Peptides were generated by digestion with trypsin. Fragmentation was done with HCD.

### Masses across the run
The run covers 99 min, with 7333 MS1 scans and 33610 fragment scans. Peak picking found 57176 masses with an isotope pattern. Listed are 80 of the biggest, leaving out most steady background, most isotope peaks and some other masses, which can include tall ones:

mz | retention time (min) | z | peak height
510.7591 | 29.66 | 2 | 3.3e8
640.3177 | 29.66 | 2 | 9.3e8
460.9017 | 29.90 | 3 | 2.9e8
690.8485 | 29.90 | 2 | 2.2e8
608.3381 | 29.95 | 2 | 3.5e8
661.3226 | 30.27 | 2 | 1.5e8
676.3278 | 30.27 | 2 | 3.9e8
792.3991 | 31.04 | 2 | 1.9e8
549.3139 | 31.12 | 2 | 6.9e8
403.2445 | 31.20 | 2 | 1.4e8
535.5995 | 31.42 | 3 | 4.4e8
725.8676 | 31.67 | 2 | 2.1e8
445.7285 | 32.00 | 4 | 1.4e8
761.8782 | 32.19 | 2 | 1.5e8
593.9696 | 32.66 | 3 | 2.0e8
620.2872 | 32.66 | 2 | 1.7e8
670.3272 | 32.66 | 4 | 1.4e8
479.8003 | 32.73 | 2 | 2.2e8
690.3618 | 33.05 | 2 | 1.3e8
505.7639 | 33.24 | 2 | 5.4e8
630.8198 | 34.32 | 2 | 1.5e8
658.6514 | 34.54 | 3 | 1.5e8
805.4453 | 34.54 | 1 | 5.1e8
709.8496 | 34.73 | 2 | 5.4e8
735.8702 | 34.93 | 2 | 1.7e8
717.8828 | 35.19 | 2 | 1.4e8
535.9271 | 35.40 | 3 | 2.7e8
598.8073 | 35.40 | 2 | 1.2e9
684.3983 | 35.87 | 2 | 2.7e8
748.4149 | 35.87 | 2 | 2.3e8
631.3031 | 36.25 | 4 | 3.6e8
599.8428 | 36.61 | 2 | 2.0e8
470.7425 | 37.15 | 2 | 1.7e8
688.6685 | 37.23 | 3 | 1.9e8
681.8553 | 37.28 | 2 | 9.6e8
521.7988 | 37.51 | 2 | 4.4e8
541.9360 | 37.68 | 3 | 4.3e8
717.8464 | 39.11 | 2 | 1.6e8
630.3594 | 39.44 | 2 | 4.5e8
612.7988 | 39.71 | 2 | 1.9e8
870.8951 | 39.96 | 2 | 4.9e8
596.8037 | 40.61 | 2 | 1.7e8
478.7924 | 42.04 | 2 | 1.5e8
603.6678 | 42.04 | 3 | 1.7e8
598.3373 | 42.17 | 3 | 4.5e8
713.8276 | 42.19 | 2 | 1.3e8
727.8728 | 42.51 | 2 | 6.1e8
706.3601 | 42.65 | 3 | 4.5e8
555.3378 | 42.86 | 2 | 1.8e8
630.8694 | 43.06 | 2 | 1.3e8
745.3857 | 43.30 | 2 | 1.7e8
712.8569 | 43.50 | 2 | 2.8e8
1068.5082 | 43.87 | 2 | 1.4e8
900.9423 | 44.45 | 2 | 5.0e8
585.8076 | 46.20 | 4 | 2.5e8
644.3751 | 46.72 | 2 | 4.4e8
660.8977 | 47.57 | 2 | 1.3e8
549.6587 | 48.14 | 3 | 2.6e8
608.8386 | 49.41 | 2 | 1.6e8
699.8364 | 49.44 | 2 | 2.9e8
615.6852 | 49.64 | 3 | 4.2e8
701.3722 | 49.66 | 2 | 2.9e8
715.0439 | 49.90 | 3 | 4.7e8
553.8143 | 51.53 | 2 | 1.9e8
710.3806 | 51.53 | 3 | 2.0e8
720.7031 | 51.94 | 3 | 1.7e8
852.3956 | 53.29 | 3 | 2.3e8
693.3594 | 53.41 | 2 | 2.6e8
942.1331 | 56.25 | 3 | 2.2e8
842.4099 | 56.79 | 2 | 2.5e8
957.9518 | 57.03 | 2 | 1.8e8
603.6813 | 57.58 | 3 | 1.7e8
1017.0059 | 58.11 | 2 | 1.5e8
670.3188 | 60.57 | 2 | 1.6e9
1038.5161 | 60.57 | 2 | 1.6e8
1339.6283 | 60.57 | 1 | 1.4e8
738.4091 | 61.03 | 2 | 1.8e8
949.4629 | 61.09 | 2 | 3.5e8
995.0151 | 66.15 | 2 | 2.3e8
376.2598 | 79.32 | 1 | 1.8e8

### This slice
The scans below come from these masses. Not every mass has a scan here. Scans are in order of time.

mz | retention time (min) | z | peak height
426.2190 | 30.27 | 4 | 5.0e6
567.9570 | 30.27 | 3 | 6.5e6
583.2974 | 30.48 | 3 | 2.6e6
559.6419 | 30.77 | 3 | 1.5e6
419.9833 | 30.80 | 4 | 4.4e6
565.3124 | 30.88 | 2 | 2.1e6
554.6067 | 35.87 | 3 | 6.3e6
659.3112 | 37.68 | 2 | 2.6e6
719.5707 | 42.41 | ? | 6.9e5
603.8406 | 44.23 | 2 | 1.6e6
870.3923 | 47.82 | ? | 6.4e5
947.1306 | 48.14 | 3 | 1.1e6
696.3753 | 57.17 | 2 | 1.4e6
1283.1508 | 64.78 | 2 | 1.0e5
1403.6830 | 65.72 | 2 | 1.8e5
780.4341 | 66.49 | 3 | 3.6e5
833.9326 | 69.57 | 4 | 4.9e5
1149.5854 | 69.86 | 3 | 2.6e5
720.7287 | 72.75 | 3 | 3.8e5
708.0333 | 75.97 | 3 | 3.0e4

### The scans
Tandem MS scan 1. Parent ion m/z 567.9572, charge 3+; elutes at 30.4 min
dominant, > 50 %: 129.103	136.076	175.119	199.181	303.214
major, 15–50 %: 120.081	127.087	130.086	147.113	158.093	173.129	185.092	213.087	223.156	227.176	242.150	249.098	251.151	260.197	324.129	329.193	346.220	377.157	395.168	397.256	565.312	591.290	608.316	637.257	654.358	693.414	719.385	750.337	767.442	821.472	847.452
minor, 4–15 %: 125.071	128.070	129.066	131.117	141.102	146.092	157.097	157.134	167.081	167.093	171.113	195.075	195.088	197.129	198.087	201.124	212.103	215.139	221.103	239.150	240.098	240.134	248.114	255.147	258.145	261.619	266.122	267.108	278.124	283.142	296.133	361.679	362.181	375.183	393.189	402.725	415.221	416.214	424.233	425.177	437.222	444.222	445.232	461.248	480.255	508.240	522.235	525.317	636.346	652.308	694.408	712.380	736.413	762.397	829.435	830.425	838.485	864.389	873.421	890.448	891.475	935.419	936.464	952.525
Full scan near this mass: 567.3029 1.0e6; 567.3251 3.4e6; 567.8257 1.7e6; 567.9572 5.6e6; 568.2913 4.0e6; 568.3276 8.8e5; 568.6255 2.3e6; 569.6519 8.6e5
Marked peaks:
ion	m/z
y1-H2O	129.10
a2	185.09
y1	147.11
y5	654.36
y3	397.26
y1-NH3	130.09
b6	637.26
y6	767.44
b2	213.09
b7	750.34
y2	260.20
b9	935.42
y4	525.32
y7	838.49
y5-H2O	636.35
b2-H2O	195.08
b8	864.39
y8	952.53
Proposed sequence: DPTGHEINALEQHIK
Confidence: firm, 99%

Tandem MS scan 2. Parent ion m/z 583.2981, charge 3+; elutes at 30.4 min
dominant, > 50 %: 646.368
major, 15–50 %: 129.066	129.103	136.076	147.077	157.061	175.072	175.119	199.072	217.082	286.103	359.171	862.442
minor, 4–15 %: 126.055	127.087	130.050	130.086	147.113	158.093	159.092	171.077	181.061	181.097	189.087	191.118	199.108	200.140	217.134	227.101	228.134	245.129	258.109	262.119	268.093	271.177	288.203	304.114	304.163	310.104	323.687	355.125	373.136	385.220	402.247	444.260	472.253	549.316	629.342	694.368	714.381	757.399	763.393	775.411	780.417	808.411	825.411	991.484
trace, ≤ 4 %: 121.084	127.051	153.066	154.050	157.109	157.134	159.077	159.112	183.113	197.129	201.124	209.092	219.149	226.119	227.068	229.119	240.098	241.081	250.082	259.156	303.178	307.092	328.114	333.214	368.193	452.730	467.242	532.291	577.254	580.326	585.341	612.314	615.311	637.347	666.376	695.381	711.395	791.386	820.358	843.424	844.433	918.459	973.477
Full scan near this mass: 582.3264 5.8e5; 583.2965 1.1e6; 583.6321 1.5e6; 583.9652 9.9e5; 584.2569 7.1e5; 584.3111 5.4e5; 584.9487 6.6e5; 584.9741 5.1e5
Marked peaks:
ion	m/z
y1-H2O	129.10
imm(Y)	136.08
b7	808.41
y1	147.11
y6	714.38
b6	694.37
a7	780.42
y1-NH3	130.09
y7-H2O	825.41
b3	467.24
y5	615.31
y7	843.42
b5	637.35
y3	333.21
a6	666.38
b4	580.33
b7-NH3	791.39
Proposed sequence: RFYLGGNPEVEH(+15.99)SVK
Confidence: tentative, 40%
Close rivals: another sequence or form - tentative, 60%

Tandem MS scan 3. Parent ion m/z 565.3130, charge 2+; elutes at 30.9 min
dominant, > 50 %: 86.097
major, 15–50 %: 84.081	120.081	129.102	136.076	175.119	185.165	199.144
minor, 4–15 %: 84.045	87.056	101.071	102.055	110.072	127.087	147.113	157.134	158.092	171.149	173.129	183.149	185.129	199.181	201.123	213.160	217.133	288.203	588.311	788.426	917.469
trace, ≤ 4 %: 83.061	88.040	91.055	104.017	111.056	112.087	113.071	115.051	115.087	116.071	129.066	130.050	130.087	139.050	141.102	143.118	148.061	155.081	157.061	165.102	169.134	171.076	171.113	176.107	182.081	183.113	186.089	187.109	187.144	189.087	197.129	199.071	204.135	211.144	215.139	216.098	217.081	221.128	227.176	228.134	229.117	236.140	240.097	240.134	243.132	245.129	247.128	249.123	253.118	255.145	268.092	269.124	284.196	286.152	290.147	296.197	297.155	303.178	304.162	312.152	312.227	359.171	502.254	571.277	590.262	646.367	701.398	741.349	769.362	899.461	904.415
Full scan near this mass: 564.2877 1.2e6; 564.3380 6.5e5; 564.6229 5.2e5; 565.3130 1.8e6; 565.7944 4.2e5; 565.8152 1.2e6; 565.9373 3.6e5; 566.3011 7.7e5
Marked peaks:
ion	m/z
imm(L/I)	86.10
a2	185.17
y1	175.12
imm(E-H2O)	84.05
y8	917.47
imm(E)	102.06
b2	213.16
y5	588.31
y7	788.43
imm(N)	87.06
y1-NH3	158.09
imm(R-NH3)	112.09
y6	701.40
y8-H2O	899.46
y2	304.16
y2-H2O	286.15
Proposed sequence: LVESLGNLER
Confidence: firm, 99%

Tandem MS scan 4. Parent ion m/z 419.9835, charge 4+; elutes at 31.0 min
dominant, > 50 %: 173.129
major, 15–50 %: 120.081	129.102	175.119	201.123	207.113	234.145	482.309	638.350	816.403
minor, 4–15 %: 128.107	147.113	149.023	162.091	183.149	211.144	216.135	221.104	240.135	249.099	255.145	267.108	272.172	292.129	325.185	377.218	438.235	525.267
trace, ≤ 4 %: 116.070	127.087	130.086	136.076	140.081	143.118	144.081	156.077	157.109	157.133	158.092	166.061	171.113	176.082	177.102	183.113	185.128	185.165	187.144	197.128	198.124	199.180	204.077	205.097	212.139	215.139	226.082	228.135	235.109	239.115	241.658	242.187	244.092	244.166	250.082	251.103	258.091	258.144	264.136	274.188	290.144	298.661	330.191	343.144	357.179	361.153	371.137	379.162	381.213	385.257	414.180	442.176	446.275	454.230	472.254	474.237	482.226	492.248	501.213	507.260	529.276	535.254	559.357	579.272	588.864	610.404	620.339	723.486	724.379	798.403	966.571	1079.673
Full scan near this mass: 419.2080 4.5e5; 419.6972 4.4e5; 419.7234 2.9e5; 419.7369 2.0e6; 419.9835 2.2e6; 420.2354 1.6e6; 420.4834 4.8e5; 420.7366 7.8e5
Marked peaks:
ion	m/z
imm(F)	120.08
y4	482.31
a2	207.11
y1	175.12
y2	272.17
y2-NH3	255.15
internal PLN	325.19
y1-NH3	158.09
y5	610.40
internal PLNE	454.23
y4 2+	241.66
y6	723.49
y8	966.57
y10 2+	588.86
b2	235.11
y3	385.26
internal FEH	414.18
internal LNE	357.18
b4	501.21
y1-H2O	157.11
y9	1079.67
Proposed sequence: SFEHPLNELKPIPR
Confidence: firm, 99%

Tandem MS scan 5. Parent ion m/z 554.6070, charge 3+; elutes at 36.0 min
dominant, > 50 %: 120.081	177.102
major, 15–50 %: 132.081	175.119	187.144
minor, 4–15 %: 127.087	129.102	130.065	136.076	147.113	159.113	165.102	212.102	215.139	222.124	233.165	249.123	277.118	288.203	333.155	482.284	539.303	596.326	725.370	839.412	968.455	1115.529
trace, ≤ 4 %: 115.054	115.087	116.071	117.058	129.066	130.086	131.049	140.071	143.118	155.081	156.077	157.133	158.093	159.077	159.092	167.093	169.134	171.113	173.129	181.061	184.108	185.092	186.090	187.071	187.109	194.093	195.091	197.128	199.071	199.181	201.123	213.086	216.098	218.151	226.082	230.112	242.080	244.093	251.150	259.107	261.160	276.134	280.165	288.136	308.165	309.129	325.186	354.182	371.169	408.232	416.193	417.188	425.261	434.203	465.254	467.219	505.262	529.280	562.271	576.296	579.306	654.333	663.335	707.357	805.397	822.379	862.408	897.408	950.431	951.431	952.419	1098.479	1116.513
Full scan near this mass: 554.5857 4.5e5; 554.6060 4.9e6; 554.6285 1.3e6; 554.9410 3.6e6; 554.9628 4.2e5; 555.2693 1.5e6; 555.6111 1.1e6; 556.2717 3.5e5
Marked peaks:
ion	m/z
imm(F)	120.08
a1	177.10
internal TL-CO	187.14
y1	175.12
y5	596.33
internal TL	215.14
y4	482.28
y7	839.41
y2	288.20
internal FE-CO	249.12
b2	333.16
y8	968.46
y9	1115.53
internal LF-CO	233.17
internal FE	277.12
y6	725.37
internal QT-H2O	212.10
b3-H2O	416.19
internal EN-H2O	226.08
internal FE-H2O	259.11
b3	434.20
y1-NH3	158.09
internal TL-H2O	197.13
y3	425.26
y8-NH3	951.43
b4-H2O	529.28
internal LF	261.16
internal EN-CO	216.10
y6-H2O	707.36
y7-NH3	822.38
internal QT	230.11
y5-NH3	579.31
internal EN	244.09
internal NGH	309.13
y3-NH3	408.23
y4-NH3	465.25
y6-H2O 2+	354.18
internal HI	251.15
Proposed sequence: (+57.02)-FQTLFENENGHIR
Confidence: fair, 70%
Close rivals: another sequence or form - speculative, 30%

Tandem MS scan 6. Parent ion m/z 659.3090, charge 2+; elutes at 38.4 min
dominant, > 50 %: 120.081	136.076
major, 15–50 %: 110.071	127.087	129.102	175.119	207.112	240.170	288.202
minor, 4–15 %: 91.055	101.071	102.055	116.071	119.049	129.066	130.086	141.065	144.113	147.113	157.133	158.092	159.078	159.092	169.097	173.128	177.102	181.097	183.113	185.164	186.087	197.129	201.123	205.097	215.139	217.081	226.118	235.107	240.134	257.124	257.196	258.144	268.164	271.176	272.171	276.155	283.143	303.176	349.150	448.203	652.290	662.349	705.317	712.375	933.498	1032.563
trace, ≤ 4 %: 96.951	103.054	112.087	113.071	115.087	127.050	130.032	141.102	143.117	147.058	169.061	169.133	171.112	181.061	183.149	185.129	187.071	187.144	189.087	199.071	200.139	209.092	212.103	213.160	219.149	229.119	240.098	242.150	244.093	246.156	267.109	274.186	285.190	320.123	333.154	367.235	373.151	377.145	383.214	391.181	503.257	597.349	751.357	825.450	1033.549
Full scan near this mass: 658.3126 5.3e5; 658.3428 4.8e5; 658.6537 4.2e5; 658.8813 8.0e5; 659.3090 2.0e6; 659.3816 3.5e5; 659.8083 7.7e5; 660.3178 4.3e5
Marked peaks:
ion	m/z
imm(Y)	136.08
imm(F)	120.08
y1-H2O	129.10
a2	207.11
imm(E)	102.06
y1	147.11
b2	235.11
y2-H2O	258.14
y2	276.16
y1-NH3	130.09
y6	652.29
b3	349.15
y4	448.20
internal ANA	257.12
internal NAF	333.15
internal FGD	320.12
y7	751.36
internal GFGD	377.15
y3	391.18
Proposed sequence: YANAFVGFGDEK
Confidence: firm, 99%

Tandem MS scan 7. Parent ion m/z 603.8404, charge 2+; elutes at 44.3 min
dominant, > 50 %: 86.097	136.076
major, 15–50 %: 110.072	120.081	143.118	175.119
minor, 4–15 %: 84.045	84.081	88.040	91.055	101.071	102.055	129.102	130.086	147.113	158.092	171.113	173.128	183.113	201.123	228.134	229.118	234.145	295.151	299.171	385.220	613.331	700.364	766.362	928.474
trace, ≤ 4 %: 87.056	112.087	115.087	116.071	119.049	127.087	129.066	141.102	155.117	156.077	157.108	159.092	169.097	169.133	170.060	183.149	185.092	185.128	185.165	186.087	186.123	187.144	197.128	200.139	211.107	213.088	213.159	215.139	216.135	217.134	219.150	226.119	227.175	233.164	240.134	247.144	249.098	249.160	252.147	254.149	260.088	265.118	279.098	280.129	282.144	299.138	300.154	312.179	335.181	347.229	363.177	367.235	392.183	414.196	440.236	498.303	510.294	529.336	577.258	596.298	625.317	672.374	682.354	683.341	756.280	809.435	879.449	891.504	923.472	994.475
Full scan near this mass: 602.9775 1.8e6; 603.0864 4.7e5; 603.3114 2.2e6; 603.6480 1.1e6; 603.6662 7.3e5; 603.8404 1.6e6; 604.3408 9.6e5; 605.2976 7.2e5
Marked peaks:
ion	m/z
imm(L/I)	86.10
imm(Y)	136.08
a2	143.12
y1-H2O	129.10
imm(K-NH3)	84.08
b2	171.11
y2	234.15
y1	147.11
y1-NH3	130.09
internal LNA	299.17
imm(D)	88.04
imm(N)	87.06
y5	625.32
internal IDY	392.18
internal AID	300.15
y4	510.29
y3	347.23
y8	923.47
y2-H2O	216.14
y7	809.44
internal NAID	414.20
Proposed sequence: AVLNAIDYISK
Confidence: firm, 99%

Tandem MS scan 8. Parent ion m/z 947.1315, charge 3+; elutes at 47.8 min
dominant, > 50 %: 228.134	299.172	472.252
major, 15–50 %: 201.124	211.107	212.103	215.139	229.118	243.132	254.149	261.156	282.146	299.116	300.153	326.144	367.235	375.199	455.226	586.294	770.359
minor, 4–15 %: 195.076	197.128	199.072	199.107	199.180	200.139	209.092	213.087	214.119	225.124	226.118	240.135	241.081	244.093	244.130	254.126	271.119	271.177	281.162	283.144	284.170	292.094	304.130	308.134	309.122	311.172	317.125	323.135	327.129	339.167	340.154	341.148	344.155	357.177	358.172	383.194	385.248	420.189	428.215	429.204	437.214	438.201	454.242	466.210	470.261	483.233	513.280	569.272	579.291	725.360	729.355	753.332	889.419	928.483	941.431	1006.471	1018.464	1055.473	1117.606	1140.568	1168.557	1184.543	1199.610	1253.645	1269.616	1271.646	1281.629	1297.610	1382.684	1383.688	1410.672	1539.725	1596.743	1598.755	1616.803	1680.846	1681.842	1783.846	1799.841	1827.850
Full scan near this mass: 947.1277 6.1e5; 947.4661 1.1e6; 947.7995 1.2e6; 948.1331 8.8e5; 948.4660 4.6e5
Marked peaks:
ion	m/z
b2	228.13
y4	472.25
b3	299.17
y2	261.16
y4-NH3	455.23
internal NPN	326.14
b2-NH3	211.11
y3	375.20
y5	586.29
b3-NH3	282.15
internal PDN	327.13
y2-NH3	244.13
a2	200.14
y3-NH3	358.17
y5-NH3	569.27
internal PDNRIE	725.36
y8	1018.46
internal PDNR	483.23
y7	889.42
internal NALE	428.22
y4-H2O	454.24
internal EGGL	357.18
internal NRIE	513.28
b3-H2O	281.16
a3	271.18
internal EGG	244.09
y16-NH3	1799.84
Proposed sequence: LNALEPDNRIESEGGLIETW(+15.99)NPNNK
Confidence: tentative, 40%
Close rivals: another sequence or form - tentative, 60%

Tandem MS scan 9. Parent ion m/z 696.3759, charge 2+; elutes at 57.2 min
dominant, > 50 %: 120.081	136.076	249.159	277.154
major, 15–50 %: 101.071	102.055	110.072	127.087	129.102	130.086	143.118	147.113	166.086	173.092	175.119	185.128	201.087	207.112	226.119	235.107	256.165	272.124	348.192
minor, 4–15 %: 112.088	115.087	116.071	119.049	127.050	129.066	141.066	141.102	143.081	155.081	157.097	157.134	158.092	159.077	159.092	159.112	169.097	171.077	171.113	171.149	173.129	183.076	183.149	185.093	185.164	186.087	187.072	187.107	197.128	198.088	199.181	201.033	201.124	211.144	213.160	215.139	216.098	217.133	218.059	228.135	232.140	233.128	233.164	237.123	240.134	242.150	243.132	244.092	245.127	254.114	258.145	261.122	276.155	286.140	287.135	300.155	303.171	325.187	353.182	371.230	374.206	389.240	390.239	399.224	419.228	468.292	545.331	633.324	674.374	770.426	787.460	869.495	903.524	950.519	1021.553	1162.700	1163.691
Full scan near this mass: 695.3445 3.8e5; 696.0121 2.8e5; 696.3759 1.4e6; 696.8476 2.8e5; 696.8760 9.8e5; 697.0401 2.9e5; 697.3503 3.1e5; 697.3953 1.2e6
Marked peaks:
ion	m/z
imm(Y)	136.08
y1-H2O	129.10
b2	201.09
b3	272.12
a2	173.09
internal AYL	348.19
y1	147.11
y1-NH3	130.09
a1	102.06
y3	389.24
b2-H2O	183.08
b3-H2O	254.11
y2-H2O	258.15
y5	545.33
b4-H2O	353.18
internal EGV	286.14
y2	276.16
internal LEG	300.16
internal AAV	242.15
y9	1021.55
y7-NH3	770.43
y8	950.52
y7	787.46
internal LEGV	399.22
y6	674.37
y3-H2O	371.23
Proposed sequence: EAAVAYLEGVIEK
Confidence: firm, 99%

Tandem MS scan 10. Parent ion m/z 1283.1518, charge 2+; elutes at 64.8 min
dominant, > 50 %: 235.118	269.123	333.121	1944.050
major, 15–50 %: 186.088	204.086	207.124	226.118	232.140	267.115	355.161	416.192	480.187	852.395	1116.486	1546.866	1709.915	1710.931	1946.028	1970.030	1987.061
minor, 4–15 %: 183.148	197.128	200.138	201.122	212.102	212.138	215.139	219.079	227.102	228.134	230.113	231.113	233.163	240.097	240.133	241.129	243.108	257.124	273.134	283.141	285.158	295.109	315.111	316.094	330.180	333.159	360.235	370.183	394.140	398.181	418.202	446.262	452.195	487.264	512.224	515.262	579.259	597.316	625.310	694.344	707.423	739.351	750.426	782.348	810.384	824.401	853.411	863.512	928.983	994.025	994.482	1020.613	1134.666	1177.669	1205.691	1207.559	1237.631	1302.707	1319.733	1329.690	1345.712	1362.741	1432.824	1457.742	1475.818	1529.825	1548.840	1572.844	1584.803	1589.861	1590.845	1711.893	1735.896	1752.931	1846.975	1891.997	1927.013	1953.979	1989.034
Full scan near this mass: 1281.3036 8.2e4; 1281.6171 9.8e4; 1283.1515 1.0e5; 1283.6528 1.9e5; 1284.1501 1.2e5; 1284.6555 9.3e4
Marked peaks: -
Proposed sequence: none found

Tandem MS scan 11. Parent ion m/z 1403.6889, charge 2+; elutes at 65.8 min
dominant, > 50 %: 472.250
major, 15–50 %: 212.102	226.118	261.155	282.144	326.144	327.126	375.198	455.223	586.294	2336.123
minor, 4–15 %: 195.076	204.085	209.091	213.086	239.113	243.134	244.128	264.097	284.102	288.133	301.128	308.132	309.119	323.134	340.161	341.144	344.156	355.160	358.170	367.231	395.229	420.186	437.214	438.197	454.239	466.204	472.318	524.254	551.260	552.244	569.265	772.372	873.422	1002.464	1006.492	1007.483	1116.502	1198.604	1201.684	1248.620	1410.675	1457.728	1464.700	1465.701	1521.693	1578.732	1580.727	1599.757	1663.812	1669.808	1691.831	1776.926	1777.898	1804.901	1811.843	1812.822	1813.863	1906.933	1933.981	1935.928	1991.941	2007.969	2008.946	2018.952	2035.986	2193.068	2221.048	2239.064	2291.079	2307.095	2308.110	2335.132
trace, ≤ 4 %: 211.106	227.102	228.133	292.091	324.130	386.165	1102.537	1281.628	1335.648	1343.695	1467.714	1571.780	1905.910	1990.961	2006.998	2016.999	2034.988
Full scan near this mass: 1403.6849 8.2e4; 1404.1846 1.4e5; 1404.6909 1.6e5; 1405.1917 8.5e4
Marked peaks:
ion	m/z
y4	472.25
y2	261.16
internal NP	212.10
y4-NH3	455.22
b21 M+1	2336.12
y3	375.20
b3	282.14
internal NPN	326.14
internal PDN	327.13
y5	586.29
a20	2193.07
internal LE	243.13
b21	2335.13
b4	395.23
y2-NH3	244.13
y5-NH3	569.27
y3-NH3	358.17
b15	1578.73
b16	1691.83
y4-H2O	454.24
b11	1248.62
b13 M+1	1465.70
b17	1804.90
b19 M+1	2035.99
b13	1464.70
b9	1006.49
y7	873.42
y8	1002.46
b20	2221.05
a4	367.23
internal EP-H2O	209.09
internal WN	301.13
y6	772.37
internal PD	213.09
internal TW	288.13
internal EP	227.10
b10-NH3	1102.54
b19	2034.99
a19	2007.00
b12	1335.65
b2	211.11
b19-H2O	2017.00
internal GGL	228.13
Proposed sequence: LN(-17.03)ALEPDNRIESEGGLIETWNPNNK
Confidence: fair, 70%
Close rivals: another sequence or form - speculative, 30%

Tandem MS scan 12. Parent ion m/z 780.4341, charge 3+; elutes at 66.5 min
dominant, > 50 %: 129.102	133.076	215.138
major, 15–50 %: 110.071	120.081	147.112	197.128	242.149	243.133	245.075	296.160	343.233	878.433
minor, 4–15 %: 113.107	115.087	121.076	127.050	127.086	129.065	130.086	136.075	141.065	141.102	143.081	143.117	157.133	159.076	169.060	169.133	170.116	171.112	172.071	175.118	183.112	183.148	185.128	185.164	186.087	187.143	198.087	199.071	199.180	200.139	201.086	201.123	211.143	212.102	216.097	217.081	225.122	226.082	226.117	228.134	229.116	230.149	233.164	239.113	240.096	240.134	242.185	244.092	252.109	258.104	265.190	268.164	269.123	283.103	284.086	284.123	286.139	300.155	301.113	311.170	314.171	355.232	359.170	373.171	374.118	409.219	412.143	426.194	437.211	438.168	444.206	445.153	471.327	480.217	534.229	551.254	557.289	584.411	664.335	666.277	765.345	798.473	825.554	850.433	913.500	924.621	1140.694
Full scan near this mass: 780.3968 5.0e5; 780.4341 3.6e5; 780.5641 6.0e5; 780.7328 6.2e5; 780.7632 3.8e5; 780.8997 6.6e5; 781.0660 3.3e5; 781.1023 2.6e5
Marked peaks:
ion	m/z
a2	215.14
y1-H2O	129.10
y3	343.23
b2	243.13
b3-H2O	296.16
y1	147.11
internal GAI	242.15
y1-NH3	130.09
internal VGA	228.13
b2-H2O	225.12
y4	471.33
internal ASG-H2O	198.09
internal DEE	374.12
y11	1140.69
y8	825.55
b3	314.17
y5	584.41
internal DEEA	445.15
internal GAIL	355.23
internal GID	286.14
y9	924.62
internal SGID	373.17
internal ASG	216.10
Proposed sequence: ELAASGIDEEALSEVGAILKPVK
Confidence: good, 90%

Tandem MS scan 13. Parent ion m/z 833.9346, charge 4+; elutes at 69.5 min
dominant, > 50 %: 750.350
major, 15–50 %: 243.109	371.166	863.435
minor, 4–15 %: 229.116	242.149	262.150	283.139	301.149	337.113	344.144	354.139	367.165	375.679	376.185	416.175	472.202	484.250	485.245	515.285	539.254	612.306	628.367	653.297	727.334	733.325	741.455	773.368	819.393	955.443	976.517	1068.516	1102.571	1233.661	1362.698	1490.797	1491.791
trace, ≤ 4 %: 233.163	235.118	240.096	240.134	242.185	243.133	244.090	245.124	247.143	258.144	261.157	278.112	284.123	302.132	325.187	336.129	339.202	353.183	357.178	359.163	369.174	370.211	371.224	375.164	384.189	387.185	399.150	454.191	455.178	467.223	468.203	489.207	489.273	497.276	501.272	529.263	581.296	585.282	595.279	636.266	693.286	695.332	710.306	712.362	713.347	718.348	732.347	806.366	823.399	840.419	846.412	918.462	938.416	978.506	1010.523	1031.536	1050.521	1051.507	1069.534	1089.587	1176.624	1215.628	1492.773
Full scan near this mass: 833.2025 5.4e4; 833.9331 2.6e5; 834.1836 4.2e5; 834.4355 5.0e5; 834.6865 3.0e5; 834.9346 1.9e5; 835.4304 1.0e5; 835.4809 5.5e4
Marked peaks:
ion	m/z
y6	750.35
b3	371.17
y7	863.44
b2	243.11
y6 2+	375.68
y5	653.30
b4	484.25
internal DIF	376.19
b8	955.44
y4	539.25
y8	976.52
y6-NH3	733.33
y12	1362.70
y11	1233.66
internal DL	229.12
internal NSVD	416.18
b5	612.31
b3-NH3	354.14
internal DLD	344.14
y13 M+1	1491.79
y2	262.15
internal VNS	301.15
b6	727.33
internal QDLD	472.20
internal VNS-H2O	283.14
internal QL	242.15
y6-NH3 2+	367.17
y13	1490.80
b9-NH3	1051.51
internal LQD	357.18
internal KE-H2O	240.13
internal QD	244.09
internal KE	258.14
b5-NH3	595.28
internal PNY	375.16
b4-NH3	467.22
b8-NH3	938.42
y3-NH3	359.16
internal FV	247.14
y5-NH3	636.27
b7-NH3	823.40
internal SVD	302.13
b7	840.42
internal IF	261.16
internal IK	242.19
internal LPN	325.19
b6-NH3	710.31
internal PNYN	489.21
internal NY	278.11
y2-NH3	245.12
internal EGSL	387.19
internal SVD-H2O	284.12
internal IF-CO	233.16
y7-NH3	846.41
internal LDIF	489.27
y10	1176.62
y6-H2O	732.35
b18 2+	1050.52
Proposed sequence: NQQLQDLDIFVNSVDIKEGSLLLPNYNSR
Confidence: fair, 80%
Close rivals: NQQLQDLDLFVNSVDLKEGSLLLPNYNSR - speculative, 15%

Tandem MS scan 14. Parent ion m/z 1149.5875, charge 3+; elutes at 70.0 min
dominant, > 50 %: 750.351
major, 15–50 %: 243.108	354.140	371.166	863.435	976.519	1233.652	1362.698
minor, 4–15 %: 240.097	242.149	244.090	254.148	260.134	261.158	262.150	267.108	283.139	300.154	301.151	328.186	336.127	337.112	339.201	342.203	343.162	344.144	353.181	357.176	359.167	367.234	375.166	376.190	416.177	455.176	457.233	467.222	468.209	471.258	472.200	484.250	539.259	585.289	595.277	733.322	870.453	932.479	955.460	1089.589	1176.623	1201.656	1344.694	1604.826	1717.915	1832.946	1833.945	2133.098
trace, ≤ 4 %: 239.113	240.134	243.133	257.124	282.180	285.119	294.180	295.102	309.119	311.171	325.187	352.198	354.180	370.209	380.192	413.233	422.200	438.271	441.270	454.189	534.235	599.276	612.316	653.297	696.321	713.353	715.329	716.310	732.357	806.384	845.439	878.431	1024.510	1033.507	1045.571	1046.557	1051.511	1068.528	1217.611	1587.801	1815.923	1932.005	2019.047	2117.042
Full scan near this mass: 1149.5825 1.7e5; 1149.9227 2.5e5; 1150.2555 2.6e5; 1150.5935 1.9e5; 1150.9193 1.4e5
Marked peaks:
ion	m/z
y6	750.35
b2	243.11
b3	371.17
y11	1233.65
y7	863.44
y12	1362.70
y8	976.52
b3-NH3	354.14
b4	484.25
y13	1604.83
internal QL	242.15
y3	376.19
internal VDL	328.19
y15 M+1	1833.95
y6-NH3	733.32
internal QD	244.09
b4-NH3	467.22
y15	1832.95
internal DLD	344.14
y9	1089.59
y14	1717.92
internal NSVD	416.18
internal LQD	357.18
internal QDLD	472.20
y18	2133.10
y2	262.15
y10	1176.62
internal VNS-H2O	283.14
internal LDL	342.20
y4	539.26
internal LF	261.16
b8	955.46
internal VNS	301.15
b5-NH3	595.28
y12-H2O	1344.69
y3-NH3	359.17
internal PNY	375.17
internal QQ	257.12
y17	2019.05
internal QQL	370.21
internal LPN	325.19
internal LLPN	438.27
y5	653.30
b9-NH3	1051.51
y7-H2O	845.44
b5	612.32
y15-NH3	1815.92
y13-NH3	1587.80
b9	1068.53
y16	1932.01
Proposed sequence: NQQLQDLDLFVNSVDLK(+114.03)EGSLLLPNYNSR
Confidence: tentative, 45%
Close rivals: NQQLQDLDIFVNSVDIK(+114.03)EGSLLLPNYNSR - tentative, 45%

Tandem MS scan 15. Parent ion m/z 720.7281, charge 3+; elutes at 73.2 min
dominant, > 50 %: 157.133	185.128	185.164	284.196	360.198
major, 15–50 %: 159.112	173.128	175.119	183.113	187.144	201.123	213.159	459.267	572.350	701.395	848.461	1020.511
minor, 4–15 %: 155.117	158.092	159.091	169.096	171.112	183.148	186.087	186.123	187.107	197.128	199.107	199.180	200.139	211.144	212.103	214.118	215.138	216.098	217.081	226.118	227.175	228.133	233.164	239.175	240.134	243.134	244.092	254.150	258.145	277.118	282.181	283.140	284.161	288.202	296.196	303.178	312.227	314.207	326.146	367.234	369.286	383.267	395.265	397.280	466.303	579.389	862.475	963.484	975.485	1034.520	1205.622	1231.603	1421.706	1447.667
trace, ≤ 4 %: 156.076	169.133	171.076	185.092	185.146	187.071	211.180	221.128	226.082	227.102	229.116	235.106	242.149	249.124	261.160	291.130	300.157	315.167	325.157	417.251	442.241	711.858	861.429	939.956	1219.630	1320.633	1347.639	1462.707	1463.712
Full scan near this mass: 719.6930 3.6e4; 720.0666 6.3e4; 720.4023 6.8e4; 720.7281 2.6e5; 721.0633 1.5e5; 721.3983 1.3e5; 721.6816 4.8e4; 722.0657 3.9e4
Marked peaks:
ion	m/z
b2	185.13
a2	157.13
b3	284.20
y3	360.20
y1	175.12
internal IVT-H2O	296.20
b4	397.28
y9	1034.52
y7	862.48
internal IVT	314.21
a4	369.29
y1-NH3	158.09
internal VIV	312.23
y2	303.18
b6-H2O	579.39
y13	1463.71
y11	1219.63
internal EGK	315.17
Proposed sequence: AIVIVTVN(+0.98)EGKGDFELLGQR as its M+1 isotope
Confidence: good, 90%

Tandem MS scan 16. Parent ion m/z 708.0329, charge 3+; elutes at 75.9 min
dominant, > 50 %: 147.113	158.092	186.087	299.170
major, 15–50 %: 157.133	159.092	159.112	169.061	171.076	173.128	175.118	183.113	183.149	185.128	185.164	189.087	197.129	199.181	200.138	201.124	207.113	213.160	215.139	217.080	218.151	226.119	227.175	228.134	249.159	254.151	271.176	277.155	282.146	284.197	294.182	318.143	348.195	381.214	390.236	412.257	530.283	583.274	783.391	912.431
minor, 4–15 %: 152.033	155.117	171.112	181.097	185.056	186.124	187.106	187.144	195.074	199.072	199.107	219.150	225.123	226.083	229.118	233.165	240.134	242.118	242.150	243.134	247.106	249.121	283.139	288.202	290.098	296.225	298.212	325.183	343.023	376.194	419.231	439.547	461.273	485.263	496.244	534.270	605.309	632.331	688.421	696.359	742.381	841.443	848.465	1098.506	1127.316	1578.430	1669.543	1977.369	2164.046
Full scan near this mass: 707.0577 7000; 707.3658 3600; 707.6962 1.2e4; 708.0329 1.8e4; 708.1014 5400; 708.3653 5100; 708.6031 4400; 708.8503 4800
Marked peaks:
ion	m/z
b3	299.17
b2	186.09
y1	147.11
a2	158.09
y2-NH3	277.16
y5	583.27
b2-NH3	169.06
y7	783.39
y3	381.21
y8	912.43
y2	294.18
a3	271.18
internal LLY	390.24
b3-NH3	282.15
internal YLA	348.20
b4	412.26
y6	696.36
internal ALLY	461.27
internal SDS	290.10
y4	496.24
y5-H2O 2+	283.14
internal ALL	298.21
Proposed sequence: NALLYLAYTSVESLSDSFK as its M+1 isotope
Confidence: firm, 99%

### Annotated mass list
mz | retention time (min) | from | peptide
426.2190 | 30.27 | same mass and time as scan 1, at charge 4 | DPTGHEINALEQHIK
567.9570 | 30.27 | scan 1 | DPTGHEINALEQHIK
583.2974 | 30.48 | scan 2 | RFYLGGNPEVEH(+15.99)SVK (only a guess)
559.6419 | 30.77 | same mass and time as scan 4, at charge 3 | SFEHPLNELKPIPR
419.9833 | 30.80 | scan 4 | SFEHPLNELKPIPR
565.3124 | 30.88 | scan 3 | LVESLGNLER
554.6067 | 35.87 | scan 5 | (+57.02)-FQTLFENENGHIR (uncertain)
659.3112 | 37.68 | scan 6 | YANAFVGFGDEK
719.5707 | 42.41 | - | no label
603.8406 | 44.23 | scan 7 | AVLNAIDYISK
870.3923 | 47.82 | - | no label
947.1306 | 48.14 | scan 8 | LNALEPDNRIESEGGLIETW(+15.99)NPNNK (only a guess)
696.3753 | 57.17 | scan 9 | EAAVAYLEGVIEK
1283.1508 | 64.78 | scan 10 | no label
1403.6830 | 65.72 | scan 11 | LN(-17.03)ALEPDNRIESEGGLIETWNPNNK (uncertain)
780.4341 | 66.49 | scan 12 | ELAASGIDEEALSEVGAILKPVK
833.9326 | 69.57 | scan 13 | NQQLQDLDIFVNSVDIKEGSLLLPNYNSR (I or L uncertain)
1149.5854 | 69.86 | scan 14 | NQQLQDLDLFVNSVDLK(+114.03)EGSLLLPNYNSR (I or L uncertain)
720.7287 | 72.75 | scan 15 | AIVIVTVN(+0.98)EGKGDFELLGQR as its M+1 isotope
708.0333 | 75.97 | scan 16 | NALLYLAYTSVESLSDSFK as its M+1 isotope